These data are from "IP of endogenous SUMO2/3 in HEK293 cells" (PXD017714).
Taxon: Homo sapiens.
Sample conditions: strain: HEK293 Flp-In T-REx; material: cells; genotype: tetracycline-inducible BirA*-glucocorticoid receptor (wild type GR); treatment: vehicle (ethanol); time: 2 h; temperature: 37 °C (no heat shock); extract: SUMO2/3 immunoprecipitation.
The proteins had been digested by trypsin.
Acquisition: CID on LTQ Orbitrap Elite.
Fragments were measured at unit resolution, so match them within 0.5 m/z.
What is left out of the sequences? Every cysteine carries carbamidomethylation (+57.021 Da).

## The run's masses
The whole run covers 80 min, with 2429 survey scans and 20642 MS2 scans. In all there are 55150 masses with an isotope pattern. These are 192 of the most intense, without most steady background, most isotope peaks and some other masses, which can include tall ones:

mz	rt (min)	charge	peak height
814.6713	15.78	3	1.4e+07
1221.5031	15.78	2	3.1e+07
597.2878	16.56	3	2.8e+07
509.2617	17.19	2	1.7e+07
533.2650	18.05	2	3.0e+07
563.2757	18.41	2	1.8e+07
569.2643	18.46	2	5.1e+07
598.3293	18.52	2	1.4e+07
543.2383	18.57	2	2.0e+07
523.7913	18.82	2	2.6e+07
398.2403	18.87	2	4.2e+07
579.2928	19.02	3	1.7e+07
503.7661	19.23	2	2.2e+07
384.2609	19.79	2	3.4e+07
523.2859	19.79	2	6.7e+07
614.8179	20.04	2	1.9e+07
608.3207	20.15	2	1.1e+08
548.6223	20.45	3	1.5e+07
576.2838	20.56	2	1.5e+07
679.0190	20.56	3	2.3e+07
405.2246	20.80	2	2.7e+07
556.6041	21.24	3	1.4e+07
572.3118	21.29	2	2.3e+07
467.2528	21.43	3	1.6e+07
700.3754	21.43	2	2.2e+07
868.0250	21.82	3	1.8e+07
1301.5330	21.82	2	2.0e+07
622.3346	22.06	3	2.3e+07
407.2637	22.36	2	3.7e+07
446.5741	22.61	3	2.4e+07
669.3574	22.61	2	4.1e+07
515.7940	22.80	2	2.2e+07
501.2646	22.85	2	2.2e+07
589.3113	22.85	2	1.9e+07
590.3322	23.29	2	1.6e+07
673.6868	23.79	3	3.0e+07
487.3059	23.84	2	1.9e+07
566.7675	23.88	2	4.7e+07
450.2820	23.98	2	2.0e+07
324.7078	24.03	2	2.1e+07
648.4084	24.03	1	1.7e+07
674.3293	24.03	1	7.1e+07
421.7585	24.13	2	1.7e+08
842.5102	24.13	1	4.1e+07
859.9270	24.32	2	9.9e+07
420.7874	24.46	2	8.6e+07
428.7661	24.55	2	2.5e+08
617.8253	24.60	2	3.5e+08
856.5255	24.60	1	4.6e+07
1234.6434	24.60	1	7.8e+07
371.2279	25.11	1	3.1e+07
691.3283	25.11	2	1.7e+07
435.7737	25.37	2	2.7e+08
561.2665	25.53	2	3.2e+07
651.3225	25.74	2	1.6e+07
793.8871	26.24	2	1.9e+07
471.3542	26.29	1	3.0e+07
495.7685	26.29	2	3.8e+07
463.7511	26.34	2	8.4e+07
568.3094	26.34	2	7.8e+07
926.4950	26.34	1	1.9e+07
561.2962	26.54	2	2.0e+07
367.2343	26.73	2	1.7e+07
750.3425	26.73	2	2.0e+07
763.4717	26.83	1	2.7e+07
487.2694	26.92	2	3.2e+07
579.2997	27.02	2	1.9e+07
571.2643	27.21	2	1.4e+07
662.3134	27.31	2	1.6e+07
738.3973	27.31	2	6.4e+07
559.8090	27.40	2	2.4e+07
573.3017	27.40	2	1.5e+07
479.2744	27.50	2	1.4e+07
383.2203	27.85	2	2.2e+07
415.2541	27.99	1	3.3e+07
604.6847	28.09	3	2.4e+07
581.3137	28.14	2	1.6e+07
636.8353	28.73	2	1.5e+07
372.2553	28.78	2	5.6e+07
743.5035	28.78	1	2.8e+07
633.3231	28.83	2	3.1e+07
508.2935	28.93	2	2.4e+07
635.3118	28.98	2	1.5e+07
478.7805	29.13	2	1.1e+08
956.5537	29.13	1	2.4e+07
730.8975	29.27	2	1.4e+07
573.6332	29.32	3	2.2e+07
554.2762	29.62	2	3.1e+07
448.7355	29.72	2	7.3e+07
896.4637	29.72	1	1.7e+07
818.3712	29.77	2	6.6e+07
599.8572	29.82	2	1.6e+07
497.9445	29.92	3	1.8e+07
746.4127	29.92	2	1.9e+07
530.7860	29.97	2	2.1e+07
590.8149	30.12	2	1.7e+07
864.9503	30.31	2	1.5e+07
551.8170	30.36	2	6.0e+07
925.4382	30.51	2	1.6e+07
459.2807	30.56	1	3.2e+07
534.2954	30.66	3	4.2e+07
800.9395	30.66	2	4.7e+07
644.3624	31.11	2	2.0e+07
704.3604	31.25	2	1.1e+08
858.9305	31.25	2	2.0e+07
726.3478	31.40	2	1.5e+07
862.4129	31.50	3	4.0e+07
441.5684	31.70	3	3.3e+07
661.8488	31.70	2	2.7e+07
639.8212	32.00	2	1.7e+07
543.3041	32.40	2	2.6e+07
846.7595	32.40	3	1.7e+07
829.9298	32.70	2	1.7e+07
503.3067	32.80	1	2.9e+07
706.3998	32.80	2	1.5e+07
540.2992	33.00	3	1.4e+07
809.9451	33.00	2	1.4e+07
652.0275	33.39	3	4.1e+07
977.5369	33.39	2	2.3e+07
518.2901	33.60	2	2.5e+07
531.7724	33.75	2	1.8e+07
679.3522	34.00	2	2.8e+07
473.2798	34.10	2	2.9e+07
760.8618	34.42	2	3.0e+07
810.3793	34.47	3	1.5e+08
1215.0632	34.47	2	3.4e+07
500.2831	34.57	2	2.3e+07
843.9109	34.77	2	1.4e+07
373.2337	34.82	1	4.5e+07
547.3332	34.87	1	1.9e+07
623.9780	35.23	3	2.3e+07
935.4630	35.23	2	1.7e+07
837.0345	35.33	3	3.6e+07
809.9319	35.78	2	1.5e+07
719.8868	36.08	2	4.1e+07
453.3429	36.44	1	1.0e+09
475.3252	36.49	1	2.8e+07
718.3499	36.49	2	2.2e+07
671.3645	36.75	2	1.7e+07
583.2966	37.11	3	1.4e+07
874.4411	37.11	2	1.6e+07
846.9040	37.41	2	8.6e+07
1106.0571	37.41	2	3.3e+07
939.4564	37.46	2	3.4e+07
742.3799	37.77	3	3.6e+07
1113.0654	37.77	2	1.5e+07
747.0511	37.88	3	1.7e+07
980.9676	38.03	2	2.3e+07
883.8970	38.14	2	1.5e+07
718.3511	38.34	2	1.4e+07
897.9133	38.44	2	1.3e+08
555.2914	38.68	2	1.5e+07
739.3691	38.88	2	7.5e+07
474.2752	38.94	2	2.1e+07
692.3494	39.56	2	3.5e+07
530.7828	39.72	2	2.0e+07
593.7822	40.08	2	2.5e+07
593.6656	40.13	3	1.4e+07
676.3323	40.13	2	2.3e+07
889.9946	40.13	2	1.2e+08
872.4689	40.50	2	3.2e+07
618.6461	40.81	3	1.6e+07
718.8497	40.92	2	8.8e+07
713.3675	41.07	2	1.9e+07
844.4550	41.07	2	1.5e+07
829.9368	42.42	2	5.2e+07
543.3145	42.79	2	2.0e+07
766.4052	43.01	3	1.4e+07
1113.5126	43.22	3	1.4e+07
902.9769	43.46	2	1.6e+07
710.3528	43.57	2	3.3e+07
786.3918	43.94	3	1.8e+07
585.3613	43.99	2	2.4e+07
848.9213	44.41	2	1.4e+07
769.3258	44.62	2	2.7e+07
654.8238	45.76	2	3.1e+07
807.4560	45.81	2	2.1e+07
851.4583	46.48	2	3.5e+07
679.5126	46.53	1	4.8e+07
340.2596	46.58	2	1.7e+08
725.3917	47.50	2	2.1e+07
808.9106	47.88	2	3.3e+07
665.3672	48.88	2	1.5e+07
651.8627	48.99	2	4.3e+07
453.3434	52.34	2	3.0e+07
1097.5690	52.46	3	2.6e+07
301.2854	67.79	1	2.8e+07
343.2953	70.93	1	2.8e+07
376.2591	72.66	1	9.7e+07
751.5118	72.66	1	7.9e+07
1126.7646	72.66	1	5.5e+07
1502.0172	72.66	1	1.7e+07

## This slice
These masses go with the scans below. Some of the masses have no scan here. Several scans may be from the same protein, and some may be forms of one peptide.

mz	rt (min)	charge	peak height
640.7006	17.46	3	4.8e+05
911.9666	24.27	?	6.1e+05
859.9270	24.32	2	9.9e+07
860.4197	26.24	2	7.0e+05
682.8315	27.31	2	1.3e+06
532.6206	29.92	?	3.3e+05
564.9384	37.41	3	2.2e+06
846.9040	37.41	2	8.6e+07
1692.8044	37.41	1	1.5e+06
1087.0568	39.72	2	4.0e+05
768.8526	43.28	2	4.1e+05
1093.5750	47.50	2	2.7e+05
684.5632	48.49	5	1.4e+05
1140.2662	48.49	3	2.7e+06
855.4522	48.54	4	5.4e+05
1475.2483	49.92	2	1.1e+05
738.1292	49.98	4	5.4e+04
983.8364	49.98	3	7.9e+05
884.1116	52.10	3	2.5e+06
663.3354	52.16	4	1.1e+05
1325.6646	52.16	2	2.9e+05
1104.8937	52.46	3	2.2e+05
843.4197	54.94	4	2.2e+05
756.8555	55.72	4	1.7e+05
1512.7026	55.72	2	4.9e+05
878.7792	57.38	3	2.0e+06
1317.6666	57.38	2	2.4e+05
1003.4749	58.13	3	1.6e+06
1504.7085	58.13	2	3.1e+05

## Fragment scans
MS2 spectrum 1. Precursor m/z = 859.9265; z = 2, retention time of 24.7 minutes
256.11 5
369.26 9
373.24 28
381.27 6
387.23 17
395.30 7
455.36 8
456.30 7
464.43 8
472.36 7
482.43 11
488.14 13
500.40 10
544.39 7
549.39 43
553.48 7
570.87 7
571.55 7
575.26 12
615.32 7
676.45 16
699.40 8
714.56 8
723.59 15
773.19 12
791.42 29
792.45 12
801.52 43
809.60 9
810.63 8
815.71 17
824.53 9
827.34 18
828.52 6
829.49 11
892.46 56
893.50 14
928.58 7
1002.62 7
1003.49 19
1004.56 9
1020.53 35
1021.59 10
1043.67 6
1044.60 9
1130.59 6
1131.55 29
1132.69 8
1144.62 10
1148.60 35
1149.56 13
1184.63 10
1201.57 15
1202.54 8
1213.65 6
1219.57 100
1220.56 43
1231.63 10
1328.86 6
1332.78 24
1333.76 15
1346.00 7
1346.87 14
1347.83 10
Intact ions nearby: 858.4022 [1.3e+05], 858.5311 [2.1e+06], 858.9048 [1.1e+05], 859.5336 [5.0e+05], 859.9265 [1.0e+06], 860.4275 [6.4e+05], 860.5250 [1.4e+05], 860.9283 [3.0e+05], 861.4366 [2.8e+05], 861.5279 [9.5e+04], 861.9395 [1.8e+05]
Proposed peptide: SSVLIAQQTDTSDPEK [0.99]
Ions assigned: y3 373.24, y4 488.14, y5 575.26, y6 676.45, y7 791.42, y8 892.46, y9 1020.53, y10 1148.60, y11 1219.57, y12 1332.78, y13^2 723.59, y14^2 773.19, b4 387.23, b5 500.40, b6 571.55, b7 699.40, b8 827.34, b9 928.58, b10 1043.67, b11 1144.62, b12 1231.63, b13 1346.87, y9-H2O 1002.62, y9-NH3 1003.49, y10-H2O 1130.59, y10-NH3 1131.55, y11-H2O 1201.57, y13-H2O^2 714.56, b3-H2O 256.11, b4-H2O 369.26, b5-H2O 482.43, b6-H2O 553.48, b8-H2O 809.60, b12-H2O 1213.65, b13-H2O 1328.86, a5 472.36, y7 M+1 792.45, b8 M+1 828.52, y8 M+1 893.50, y9-NH3 M+1 1004.56, y9 M+1 1021.59, y10-NH3 M+1 1132.69, y10 M+1 1149.56, y11 M+1 1220.56, y12 M+1 1333.76, b13 M+1 1347.83

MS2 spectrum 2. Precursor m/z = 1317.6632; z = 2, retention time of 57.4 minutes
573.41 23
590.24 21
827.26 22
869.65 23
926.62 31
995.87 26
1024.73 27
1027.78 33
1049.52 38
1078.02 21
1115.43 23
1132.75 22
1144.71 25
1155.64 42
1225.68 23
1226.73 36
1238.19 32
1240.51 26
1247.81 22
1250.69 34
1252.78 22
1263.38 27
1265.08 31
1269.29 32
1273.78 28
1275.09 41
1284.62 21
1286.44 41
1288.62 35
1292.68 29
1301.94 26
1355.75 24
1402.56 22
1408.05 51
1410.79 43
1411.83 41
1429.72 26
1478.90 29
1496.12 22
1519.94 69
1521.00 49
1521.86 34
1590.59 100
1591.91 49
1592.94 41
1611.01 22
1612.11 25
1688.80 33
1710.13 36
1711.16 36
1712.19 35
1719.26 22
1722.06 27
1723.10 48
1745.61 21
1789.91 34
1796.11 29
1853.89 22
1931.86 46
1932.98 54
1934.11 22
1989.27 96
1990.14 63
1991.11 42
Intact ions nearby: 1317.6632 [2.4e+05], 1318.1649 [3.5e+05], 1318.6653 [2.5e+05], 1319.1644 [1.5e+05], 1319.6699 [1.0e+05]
Proposed peptide: AIANLYGPLMALNHMVQQDYFPK [0.99]
Ions assigned: y8 1024.73, y9 1155.64, y10 1292.68, y12 1519.94, y14 1722.06, y16 1931.86, y17 1989.27, y21^2 1225.68, b15 1611.01, b16 1710.13, y12 M+1 1521.00, b15 M+1 1612.11, b16 M+1 1711.16, y16 M+1 1932.98, y17 M+1 1990.14

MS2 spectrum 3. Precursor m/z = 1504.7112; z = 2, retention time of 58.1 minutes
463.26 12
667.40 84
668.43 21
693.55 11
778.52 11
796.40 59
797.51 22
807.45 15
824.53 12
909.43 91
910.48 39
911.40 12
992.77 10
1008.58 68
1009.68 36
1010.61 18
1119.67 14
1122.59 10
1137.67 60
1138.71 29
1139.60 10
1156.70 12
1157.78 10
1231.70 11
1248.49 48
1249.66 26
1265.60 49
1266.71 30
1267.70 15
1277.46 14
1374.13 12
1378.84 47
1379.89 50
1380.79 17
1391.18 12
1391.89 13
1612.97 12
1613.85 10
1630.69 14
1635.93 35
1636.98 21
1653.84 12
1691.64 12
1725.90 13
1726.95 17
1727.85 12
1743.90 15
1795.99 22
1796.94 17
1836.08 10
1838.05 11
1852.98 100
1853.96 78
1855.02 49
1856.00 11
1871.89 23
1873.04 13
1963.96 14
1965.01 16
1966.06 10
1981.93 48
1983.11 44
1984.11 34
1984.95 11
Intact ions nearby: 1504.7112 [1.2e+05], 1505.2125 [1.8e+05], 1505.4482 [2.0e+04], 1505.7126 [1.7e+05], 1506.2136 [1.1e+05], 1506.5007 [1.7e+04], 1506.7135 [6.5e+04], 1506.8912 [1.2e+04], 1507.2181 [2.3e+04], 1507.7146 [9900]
Proposed peptide: LDLNGNTLGEEGCEQLQEVLEGFNMAK [0.99]
Ions assigned: y4 463.26, y6 667.40, y7 796.40, y8 909.43, y9 1008.58, y10 1137.67, y11 1265.60, y12 1378.84, y14 1635.93, y15 1795.99, y16 1852.98, y17 1981.93, y22^2 1248.49, y23^2 1277.46, b11 1156.70, b15 1630.69, b16 1743.90, b17 1871.89, y7-H2O 778.52, y10-H2O 1119.67, y17-H2O 1963.96, b8-NH3 824.53, b16-H2O 1725.90, b16-NH3 1726.95, y6 M+1 668.43, y7 M+1 797.51, y8 M+1 910.48, y9 M+1 1009.68, b11 M+1 1157.78, y11 M+1 1266.71, y12 M+1 1379.89, y14 M+1 1636.98, b16-NH3 M+1 1727.85, y15 M+1 1796.94, y16 M+1 1853.96, b17 M+1 1873.04, y17-H2O M+1 1965.01, y17 M+1 1983.11

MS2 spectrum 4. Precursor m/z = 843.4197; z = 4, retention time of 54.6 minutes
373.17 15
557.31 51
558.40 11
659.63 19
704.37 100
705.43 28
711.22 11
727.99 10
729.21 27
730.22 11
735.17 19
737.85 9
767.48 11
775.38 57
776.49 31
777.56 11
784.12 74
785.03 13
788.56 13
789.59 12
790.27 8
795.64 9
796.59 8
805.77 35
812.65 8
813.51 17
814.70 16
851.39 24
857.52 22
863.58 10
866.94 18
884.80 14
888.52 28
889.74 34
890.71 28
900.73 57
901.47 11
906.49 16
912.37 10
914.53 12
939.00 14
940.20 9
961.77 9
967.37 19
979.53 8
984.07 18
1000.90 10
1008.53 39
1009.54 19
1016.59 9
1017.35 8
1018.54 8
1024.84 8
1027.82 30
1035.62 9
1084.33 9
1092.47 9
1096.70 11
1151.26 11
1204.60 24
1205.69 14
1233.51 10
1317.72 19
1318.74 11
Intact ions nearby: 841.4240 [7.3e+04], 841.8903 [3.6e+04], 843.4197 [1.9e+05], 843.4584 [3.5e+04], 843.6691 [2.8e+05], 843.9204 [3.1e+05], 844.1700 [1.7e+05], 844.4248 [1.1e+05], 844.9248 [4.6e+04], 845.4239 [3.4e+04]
Proposed peptide: ILDPNTGEPAPVLSS(ph)PPPADVSTFLAFPSPEK [0.80] / ILDPNTGEPAPVLS(ph)SPPPADVSTFLAFPSPEK [0.05]
The site of the modification is ambiguous.
Ions assigned under the best match: y3 373.17, y5 557.31, y6 704.37, y7 775.38, y8 888.52, y9 1035.62, y17^2 900.73, y18^2 984.07, y19^2 1027.82, y20^2 1084.33, b10 1008.53, b12 1204.60, b13 1317.72, b20^2 1024.84, y9-NH3 or y19-H2O^2 1018.54, y5 M+1 558.40, y6 M+1 705.43, y7 M+1 776.49, b10 M+1 1009.54, b12 M+1 1205.69, b13 M+1 1318.74

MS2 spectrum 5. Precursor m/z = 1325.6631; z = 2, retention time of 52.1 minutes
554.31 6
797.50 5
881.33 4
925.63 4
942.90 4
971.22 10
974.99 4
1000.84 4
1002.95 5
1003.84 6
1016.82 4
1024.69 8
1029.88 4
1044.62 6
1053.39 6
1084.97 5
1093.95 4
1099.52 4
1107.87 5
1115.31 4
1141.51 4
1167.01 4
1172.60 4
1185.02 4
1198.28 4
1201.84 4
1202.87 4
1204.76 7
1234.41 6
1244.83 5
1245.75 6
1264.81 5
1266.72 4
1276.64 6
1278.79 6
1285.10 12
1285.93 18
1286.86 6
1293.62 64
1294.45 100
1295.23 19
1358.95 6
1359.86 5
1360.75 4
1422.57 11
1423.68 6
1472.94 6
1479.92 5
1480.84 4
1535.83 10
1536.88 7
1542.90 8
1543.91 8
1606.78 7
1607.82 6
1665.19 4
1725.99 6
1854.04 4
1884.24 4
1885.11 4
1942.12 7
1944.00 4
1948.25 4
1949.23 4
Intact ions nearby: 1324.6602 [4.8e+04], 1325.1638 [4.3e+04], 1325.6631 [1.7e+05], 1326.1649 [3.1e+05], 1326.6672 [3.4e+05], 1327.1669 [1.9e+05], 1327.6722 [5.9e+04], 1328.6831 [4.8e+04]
Against scan 2, the neutral mass is about 16.00 Da heavier. The peaks in common include that scan's y8. Moved by the same mass: scan 2's b16 to 1725.99, y12 to 1535.83.
Proposed peptide: AIANLYGPLMALNHM(ox)VQQDYFPK [0.90]
Ions assigned: y4 554.31, y6 797.50, y7 925.63, y8 1024.69, y11 1422.57, y12 1535.83, y13 1606.78, y20^2 1198.28, b10 1044.62, b14 1479.92, b16 1725.99, b17 1854.04, y11 M+1 1423.68, b14 M+1 1480.84, y12 M+1 1536.88, y13 M+1 1607.82

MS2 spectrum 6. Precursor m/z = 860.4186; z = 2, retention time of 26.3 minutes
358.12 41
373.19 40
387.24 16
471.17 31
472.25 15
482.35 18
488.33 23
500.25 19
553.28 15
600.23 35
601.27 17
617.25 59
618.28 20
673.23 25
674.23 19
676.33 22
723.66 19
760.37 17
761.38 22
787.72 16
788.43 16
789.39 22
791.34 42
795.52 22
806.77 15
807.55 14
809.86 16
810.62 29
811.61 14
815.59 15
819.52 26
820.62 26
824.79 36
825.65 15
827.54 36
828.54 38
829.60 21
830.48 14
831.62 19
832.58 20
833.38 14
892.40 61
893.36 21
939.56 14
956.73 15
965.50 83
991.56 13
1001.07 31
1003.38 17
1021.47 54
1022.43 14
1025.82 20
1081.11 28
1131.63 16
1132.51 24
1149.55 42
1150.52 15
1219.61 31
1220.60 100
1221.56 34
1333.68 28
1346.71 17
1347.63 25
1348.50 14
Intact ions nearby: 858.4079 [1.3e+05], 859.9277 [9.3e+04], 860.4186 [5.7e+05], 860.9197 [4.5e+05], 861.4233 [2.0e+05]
Relative to scan 1, this peptide measures about 0.98 Da heavier. The peaks in common include that scan's b4, b5, y3, y4, y6, y7 and y8.
Proposed peptide: SSVLIAQQ(deam)TDTSDPEK [0.98]
Ions assigned: y3 373.19, y4 488.33, y6 676.33, y7 791.34, y8 892.40, y9 1021.47, y10 1149.55, y11 1220.60, y12 1333.68, b4 387.24, b5 500.25, b8 828.54, b13 1347.63, y10-NH3 1132.51, b5-H2O 482.35, b6-H2O 553.28, b8 M+1 829.60, y8 M+1 893.36, y9 M+1 1022.43, y10 M+1 1150.52, y11 M+1 1221.56, b13 M+1 1348.50

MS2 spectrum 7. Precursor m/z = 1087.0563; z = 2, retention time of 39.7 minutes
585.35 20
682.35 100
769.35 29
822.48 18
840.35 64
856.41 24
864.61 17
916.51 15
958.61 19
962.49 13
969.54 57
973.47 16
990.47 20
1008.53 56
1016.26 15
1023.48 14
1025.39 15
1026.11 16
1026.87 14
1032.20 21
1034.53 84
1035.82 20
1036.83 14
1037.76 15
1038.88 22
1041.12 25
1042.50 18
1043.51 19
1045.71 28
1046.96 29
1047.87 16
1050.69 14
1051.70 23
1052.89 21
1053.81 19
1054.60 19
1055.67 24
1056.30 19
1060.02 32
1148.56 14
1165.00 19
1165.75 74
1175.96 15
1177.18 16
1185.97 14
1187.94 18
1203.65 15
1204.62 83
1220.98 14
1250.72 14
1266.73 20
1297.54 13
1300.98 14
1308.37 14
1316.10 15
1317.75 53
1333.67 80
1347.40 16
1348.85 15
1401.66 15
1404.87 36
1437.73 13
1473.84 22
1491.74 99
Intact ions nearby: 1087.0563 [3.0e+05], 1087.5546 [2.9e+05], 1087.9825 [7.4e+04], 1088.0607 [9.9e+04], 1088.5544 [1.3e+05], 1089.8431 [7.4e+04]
Proposed peptide: ILDPNTGEPAPVLSSPPPADVS [0.90]
Ions assigned: y6 585.35, y7 682.35, y8 769.35, y9 856.41, y10 969.54, y12 1165.75, y14 1333.67, b8 840.35, b10 1008.53, b12 1204.62, b13 1317.75, b14 1404.87, b15 1491.74, b8-H2O 822.48, b10-H2O 990.47, b15-H2O 1473.84

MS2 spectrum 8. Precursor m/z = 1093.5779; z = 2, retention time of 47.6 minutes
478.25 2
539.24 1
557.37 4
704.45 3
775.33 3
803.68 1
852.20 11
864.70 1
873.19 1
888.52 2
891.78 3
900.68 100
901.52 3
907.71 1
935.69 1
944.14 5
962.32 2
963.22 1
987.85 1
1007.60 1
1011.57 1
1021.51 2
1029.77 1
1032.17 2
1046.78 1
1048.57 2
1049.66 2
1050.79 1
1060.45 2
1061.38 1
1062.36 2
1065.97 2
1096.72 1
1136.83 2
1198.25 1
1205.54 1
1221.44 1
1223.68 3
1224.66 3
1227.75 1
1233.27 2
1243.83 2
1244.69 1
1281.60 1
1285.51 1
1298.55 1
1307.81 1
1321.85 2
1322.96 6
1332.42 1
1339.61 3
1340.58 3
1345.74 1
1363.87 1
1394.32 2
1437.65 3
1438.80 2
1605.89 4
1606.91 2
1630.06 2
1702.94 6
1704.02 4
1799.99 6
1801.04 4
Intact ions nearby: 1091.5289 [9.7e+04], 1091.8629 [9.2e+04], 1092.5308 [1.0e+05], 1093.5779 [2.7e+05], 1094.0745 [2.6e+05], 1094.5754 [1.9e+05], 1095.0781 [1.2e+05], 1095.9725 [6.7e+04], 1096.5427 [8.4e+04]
Proposed peptide: VLSSPPPADVSTFLAFPSPEK [0.99]
Ions assigned: y5 557.37, y6 704.45, y7 775.33, y8 888.52, y10 1136.83, y11 1223.68, y12 1322.96, y13 1437.65, y15 1605.89, y16 1702.94, y16^2 852.20, y17 1799.99, y17^2 900.68, y18^2 944.14, y11 M+1 1224.66, y13 M+1 1438.80, y15 M+1 1606.91, y16 M+1 1704.02, y17 M+1 1801.04

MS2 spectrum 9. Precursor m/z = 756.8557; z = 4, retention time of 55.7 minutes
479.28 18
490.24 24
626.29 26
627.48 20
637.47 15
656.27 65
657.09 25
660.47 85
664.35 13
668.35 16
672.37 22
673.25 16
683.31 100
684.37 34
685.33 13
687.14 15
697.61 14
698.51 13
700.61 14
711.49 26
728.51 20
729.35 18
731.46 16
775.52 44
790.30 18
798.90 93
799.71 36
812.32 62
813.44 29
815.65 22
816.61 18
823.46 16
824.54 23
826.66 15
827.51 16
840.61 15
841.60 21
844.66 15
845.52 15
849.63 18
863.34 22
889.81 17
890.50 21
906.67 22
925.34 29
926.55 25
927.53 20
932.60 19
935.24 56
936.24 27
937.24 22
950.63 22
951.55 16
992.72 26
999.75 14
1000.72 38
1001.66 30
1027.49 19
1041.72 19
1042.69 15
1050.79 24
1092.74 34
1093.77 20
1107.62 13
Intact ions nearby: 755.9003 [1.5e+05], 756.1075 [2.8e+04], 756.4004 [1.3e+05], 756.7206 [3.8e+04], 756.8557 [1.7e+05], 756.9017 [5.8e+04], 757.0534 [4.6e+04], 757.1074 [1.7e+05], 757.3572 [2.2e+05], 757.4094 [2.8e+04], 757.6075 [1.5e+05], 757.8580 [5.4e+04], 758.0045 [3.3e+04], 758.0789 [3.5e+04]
Relative to scan 3, the neutral mass is about 15.99 Da heavier. Moved by the same mass: that scan's y4 to 479.28, y6 to 683.31, y7 to 812.32, y8 to 925.34.
Proposed peptide: LDLNGNTLGEEGCEQLQEVLEGFNM(ox)AK [0.99]
Ions assigned: y4 479.28, y5 626.29, y6 683.31, y7 812.32, y8 925.34, y14^2 826.66, y15^2 906.67, y16^2 935.24, y17^2 999.75, y19^2 1092.74, b10 1027.49, b18^2 1000.72, b19^2 1050.79, b8-H2O 823.46, y6 M+1 684.37, y7 M+1 813.44

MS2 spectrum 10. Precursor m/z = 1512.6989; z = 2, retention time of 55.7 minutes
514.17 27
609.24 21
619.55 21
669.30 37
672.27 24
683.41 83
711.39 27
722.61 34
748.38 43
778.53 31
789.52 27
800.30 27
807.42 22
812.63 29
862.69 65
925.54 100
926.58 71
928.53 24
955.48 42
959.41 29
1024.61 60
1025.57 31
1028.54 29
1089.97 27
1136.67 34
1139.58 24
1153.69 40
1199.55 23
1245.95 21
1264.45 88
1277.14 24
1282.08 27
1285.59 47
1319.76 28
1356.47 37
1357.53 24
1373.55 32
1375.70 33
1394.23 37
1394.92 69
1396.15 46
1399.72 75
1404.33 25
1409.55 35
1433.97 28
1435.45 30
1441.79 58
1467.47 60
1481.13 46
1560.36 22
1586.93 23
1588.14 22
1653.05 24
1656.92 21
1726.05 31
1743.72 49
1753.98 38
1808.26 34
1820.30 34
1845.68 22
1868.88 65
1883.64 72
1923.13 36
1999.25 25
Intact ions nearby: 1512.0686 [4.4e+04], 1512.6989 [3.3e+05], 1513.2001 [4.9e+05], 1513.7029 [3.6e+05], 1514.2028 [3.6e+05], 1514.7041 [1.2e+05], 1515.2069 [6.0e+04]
The same neutral mass as scan 9, at another charge and at about the same time. Recurring here: scan 9's y6, y7 and y8.
Proposed peptide: LDLNGNTLGEEGCEQLQEVLEGFNM(ox)AK [0.90]
Ions assigned: y6 683.41, y7 812.63, y8 925.54, y9 1024.61, y10 1153.69, y12 1394.92, y16 1868.88, y21^2 1199.55, b13 1373.55, b16 1743.72, b7-NH3 711.39, b11-NH3 1139.58, b6-H2O or y5-NH3 609.24, y8 M+1 926.58, y9 M+1 1025.57

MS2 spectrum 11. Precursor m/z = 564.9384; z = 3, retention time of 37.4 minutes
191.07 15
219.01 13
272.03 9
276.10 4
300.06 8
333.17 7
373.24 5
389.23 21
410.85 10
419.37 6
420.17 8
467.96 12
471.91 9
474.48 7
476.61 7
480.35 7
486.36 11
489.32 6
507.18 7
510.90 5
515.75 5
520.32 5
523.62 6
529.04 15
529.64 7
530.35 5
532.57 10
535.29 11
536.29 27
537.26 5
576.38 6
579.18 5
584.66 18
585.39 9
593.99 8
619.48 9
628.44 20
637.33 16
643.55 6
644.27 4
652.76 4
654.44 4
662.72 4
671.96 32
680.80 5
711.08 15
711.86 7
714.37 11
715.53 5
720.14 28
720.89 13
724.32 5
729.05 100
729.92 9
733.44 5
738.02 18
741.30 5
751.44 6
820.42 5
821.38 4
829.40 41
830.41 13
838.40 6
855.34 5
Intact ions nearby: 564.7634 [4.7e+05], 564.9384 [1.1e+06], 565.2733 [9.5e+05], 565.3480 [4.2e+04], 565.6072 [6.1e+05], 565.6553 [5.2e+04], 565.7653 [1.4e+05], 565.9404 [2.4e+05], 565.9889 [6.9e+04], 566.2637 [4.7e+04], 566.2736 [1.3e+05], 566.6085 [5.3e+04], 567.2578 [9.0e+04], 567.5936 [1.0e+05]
Proposed peptide: AFNSSSFNSNTFLTR [0.99]
Ions assigned: y2 276.10, y3 389.23, y4 536.29, y6 751.44, y7 838.40, y10^2 593.99, y12^2 680.80, y13^2 738.02, b2 219.01, b3 333.17, b4 420.17, b5 507.18, b7 741.30, b8 855.34, b9^2 471.91, b10^2 529.04, b12^2 652.76, y6-H2O 733.44, y7-H2O^2 410.85, y11-H2O^2 628.44, y12-H2O^2 671.96, y13-H2O^2 729.05, a2 191.07, y5 or y11^2 637.33, y4 M+1 537.26

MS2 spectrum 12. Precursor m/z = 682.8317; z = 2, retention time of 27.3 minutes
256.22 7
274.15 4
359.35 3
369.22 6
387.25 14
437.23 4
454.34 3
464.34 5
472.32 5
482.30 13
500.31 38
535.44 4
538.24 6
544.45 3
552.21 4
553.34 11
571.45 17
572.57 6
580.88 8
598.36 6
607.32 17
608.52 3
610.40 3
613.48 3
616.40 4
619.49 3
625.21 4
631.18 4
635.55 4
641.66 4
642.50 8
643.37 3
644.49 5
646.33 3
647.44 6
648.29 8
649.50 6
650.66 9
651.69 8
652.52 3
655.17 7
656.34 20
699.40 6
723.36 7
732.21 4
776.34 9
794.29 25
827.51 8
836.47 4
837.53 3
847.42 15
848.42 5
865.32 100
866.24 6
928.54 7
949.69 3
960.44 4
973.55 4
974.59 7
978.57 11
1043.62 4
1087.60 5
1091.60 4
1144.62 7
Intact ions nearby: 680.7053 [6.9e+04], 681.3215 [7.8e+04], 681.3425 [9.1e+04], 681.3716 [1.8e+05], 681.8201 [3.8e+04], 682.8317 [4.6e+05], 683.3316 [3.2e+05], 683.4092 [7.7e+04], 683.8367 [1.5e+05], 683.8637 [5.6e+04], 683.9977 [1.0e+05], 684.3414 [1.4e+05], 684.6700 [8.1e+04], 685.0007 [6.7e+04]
Against scan 1, this peptide measures about 354.19 Da lighter. Recurring here: that scan's b4, b5, b6, b7, b8, b9, b10 and b11. Moved by the same mass: that scan's y7 to 437.23 (y4 here), y8 to 538.24 (y5 here), y10 to 794.29 (y7 here), y11 to 865.32 (y8 here), y12 to 978.57 (y9 here).
Proposed peptide: SSVLIAQQTDTSD [0.99]
Ions assigned: y4 437.23, y5 538.24, y7 794.29, y8 865.32, y9 978.57, y10 1091.60, b3 274.15, b4 387.25, b5 500.31, b6 571.45, b7 699.40, b8 827.51, b9 928.54, b10 1043.62, b11 1144.62, y6-H2O 648.29, y7-H2O 776.34, y8-H2O 847.42, y9-H2O 960.44, b3-H2O 256.22, b4-H2O 369.22, b5-H2O 482.30, b6-H2O 553.34, a4 359.35, a5 472.32, b6 M+1 572.57, y8 M+1 866.24

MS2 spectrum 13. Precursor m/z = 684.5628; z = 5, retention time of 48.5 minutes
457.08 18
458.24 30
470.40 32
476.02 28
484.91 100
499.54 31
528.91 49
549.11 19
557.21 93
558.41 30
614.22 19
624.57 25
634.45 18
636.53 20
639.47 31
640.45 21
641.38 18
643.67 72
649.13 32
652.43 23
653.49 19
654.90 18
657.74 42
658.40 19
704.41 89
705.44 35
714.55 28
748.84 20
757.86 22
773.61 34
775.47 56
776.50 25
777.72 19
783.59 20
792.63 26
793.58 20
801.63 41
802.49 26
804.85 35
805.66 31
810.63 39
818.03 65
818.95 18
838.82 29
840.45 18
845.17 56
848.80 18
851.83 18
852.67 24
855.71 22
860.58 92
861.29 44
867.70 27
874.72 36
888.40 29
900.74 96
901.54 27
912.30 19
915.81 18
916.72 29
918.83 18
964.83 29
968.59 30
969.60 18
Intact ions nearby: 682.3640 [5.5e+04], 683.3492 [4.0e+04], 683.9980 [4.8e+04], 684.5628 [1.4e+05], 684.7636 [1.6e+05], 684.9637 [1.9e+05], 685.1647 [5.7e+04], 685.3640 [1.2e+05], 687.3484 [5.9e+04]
Relative to scan 8, the neutral mass is about 1232.64 Da heavier. The peaks in common include that scan's y5, y6, y7, y8 and y17^2.
Proposed peptide: KILDPNTGEPAPVLSSPPPADVSTFLAFPSPEK [0.90]
Ions assigned: y5 557.21, y6 704.41, y7 775.47, y8 888.40, y17^2 900.74, b4 470.40, b9 968.59, b9^2 484.91, b16^2 810.63, y5 M+1 558.41, y6 M+1 705.44, y7 M+1 776.50, b9 M+1 969.60

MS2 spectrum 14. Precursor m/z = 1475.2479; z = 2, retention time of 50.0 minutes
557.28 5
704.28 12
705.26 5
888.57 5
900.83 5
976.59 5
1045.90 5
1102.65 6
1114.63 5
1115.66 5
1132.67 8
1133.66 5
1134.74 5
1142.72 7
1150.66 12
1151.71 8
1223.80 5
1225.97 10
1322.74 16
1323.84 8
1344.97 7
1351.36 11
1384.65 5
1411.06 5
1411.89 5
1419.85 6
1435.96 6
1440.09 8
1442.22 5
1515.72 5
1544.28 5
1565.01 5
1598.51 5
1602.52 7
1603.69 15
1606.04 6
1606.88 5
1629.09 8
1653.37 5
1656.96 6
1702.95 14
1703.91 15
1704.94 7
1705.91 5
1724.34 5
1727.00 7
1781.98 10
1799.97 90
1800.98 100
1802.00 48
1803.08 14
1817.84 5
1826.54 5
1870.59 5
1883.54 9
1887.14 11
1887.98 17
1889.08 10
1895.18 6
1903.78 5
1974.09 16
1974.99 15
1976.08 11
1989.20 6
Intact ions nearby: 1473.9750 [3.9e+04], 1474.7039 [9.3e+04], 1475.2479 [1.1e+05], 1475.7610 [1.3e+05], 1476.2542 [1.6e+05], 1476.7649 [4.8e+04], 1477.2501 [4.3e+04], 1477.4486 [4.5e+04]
Against scan 13, this peptide measures about 469.30 Da lighter. Shared peaks include that scan's y5, y6 and y8.
Proposed peptide: PNTGEPAPVLSSPPPADVSTFLAFPSPEK [0.90]
Ions assigned: y5 557.28, y6 704.28, y8 888.57, y11 1223.80, y12 1322.74, y16 1702.95, y17 1799.97, y18 1887.14, y19 1974.09, b10 976.59, b12 1150.66, b18 1727.00, y13-H2O 1419.85, y17-H2O 1781.98, b12-H2O 1132.67, y6 M+1 705.26, b12 M+1 1151.71, y12 M+1 1323.84, y16 M+1 1703.91, y17 M+1 1800.98, y19 M+1 1974.99

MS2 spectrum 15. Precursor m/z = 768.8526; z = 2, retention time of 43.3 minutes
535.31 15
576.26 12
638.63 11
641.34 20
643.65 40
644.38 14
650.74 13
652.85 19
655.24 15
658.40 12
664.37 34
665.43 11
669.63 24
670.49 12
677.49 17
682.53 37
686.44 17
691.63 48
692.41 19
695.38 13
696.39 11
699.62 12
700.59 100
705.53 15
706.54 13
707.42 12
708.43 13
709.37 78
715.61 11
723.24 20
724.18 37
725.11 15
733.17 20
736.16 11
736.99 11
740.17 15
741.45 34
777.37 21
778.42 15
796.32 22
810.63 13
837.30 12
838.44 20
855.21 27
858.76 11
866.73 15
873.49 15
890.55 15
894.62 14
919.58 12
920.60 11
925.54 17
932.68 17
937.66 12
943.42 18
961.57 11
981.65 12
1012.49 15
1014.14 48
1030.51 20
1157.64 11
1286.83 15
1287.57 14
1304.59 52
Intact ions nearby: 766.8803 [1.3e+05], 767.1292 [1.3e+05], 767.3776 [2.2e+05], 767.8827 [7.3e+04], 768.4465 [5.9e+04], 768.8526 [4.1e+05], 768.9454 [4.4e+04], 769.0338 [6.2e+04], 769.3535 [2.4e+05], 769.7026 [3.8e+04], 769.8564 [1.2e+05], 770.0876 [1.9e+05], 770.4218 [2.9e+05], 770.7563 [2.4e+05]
Relative to scan 11, the neutral mass is about 156.10 Da lighter. Recurring here: that scan's b7 and b8. Moved by the same mass: that scan's y7 to 682.53 (y6 here).
Proposed peptide: AFNSSSFNSNTFLT [0.90]
Ions assigned: y6 682.53, y7 796.32, y8 943.42, y9 1030.51, b7 741.45, b8 855.21, b11 1157.64, b12 1304.59, y6-H2O 664.37, b6-H2O 576.26, b7-H2O 723.24, b8-H2O 837.30, b8-NH3 838.44, b12-NH3 1287.57, y6-H2O M+1 665.43

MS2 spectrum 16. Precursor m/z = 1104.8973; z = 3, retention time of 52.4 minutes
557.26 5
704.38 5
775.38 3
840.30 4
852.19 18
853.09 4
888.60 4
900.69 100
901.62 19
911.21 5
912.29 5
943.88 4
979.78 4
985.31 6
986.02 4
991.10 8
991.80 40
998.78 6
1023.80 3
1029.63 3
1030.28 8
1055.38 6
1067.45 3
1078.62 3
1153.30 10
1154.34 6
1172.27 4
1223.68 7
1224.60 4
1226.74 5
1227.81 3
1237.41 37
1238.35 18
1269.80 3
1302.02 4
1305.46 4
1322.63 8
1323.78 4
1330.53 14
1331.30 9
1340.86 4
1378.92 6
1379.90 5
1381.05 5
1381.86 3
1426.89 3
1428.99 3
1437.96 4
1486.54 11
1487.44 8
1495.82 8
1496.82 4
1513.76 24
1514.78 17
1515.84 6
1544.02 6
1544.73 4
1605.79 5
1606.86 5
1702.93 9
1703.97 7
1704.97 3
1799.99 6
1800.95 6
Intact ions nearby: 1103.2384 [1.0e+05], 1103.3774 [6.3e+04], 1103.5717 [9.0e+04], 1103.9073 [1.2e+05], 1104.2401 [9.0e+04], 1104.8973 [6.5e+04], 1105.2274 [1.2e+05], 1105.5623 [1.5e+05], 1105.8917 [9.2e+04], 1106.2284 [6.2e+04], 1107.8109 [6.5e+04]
Proposed peptide: no confident match

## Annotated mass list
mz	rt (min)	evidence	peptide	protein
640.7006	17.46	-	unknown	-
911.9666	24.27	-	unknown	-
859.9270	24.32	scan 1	SSVLIAQQTDTSDPEK	RANGAP1
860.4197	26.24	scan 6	SSVLIAQQ(deam)TDTSDPEK	RANGAP1
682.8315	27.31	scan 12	SSVLIAQQTDTSD	RANGAP1
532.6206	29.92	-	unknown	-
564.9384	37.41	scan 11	AFNSSSFNSNTFLTR	RANGAP1
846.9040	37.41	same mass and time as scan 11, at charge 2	AFNSSSFNSNTFLTR	RANGAP1
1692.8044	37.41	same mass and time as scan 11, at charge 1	AFNSSSFNSNTFLTR	RANGAP1
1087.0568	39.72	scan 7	ILDPNTGEPAPVLSSPPPADVS	RANGAP1
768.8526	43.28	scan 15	AFNSSSFNSNTFLT	RANGAP1
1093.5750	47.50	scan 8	VLSSPPPADVSTFLAFPSPEK	RANGAP1
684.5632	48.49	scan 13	KILDPNTGEPAPVLSSPPPADVSTFLAFPSPEK	RANGAP1
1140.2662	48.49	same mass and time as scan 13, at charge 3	KILDPNTGEPAPVLSSPPPADVSTFLAFPSPEK	RANGAP1
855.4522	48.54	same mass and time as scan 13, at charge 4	KILDPNTGEPAPVLSSPPPADVSTFLAFPSPEK	RANGAP1
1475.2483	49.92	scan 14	PNTGEPAPVLSSPPPADVSTFLAFPSPEK	RANGAP1
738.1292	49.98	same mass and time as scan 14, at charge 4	PNTGEPAPVLSSPPPADVSTFLAFPSPEK	RANGAP1
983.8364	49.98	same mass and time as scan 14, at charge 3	PNTGEPAPVLSSPPPADVSTFLAFPSPEK	RANGAP1
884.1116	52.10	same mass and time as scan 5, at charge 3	AIANLYGPLMALNHM(ox)VQQDYFPK	RANGAP1
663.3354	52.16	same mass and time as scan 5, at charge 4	AIANLYGPLMALNHM(ox)VQQDYFPK	RANGAP1
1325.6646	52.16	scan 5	AIANLYGPLMALNHM(ox)VQQDYFPK	RANGAP1
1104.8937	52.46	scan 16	unknown	-
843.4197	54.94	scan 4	ILDPNTGEPAPVLSS(ph)PPPADVSTFLAFPSPEK (site uncertain)	RANGAP1
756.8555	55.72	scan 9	LDLNGNTLGEEGCEQLQEVLEGFNM(ox)AK	RANGAP1
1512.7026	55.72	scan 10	LDLNGNTLGEEGCEQLQEVLEGFNM(ox)AK	RANGAP1
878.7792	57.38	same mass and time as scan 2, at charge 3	AIANLYGPLMALNHMVQQDYFPK	RANGAP1
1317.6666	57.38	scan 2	AIANLYGPLMALNHMVQQDYFPK	RANGAP1
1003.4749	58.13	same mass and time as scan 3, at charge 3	LDLNGNTLGEEGCEQLQEVLEGFNMAK	RANGAP1
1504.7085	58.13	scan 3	LDLNGNTLGEEGCEQLQEVLEGFNMAK	RANGAP1

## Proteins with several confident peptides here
- Scans 1, 2, 3, 4, 5, 6, 7, 8, 9, 10, 11, 12, 13, 14 and 15: 11 peptides of Ran GTPase-activating protein 1 (RANGAP1, P46060). These scans cover residues 326-352, 413-445, 453-468, 501-515 and 531-553 of its 587 residues.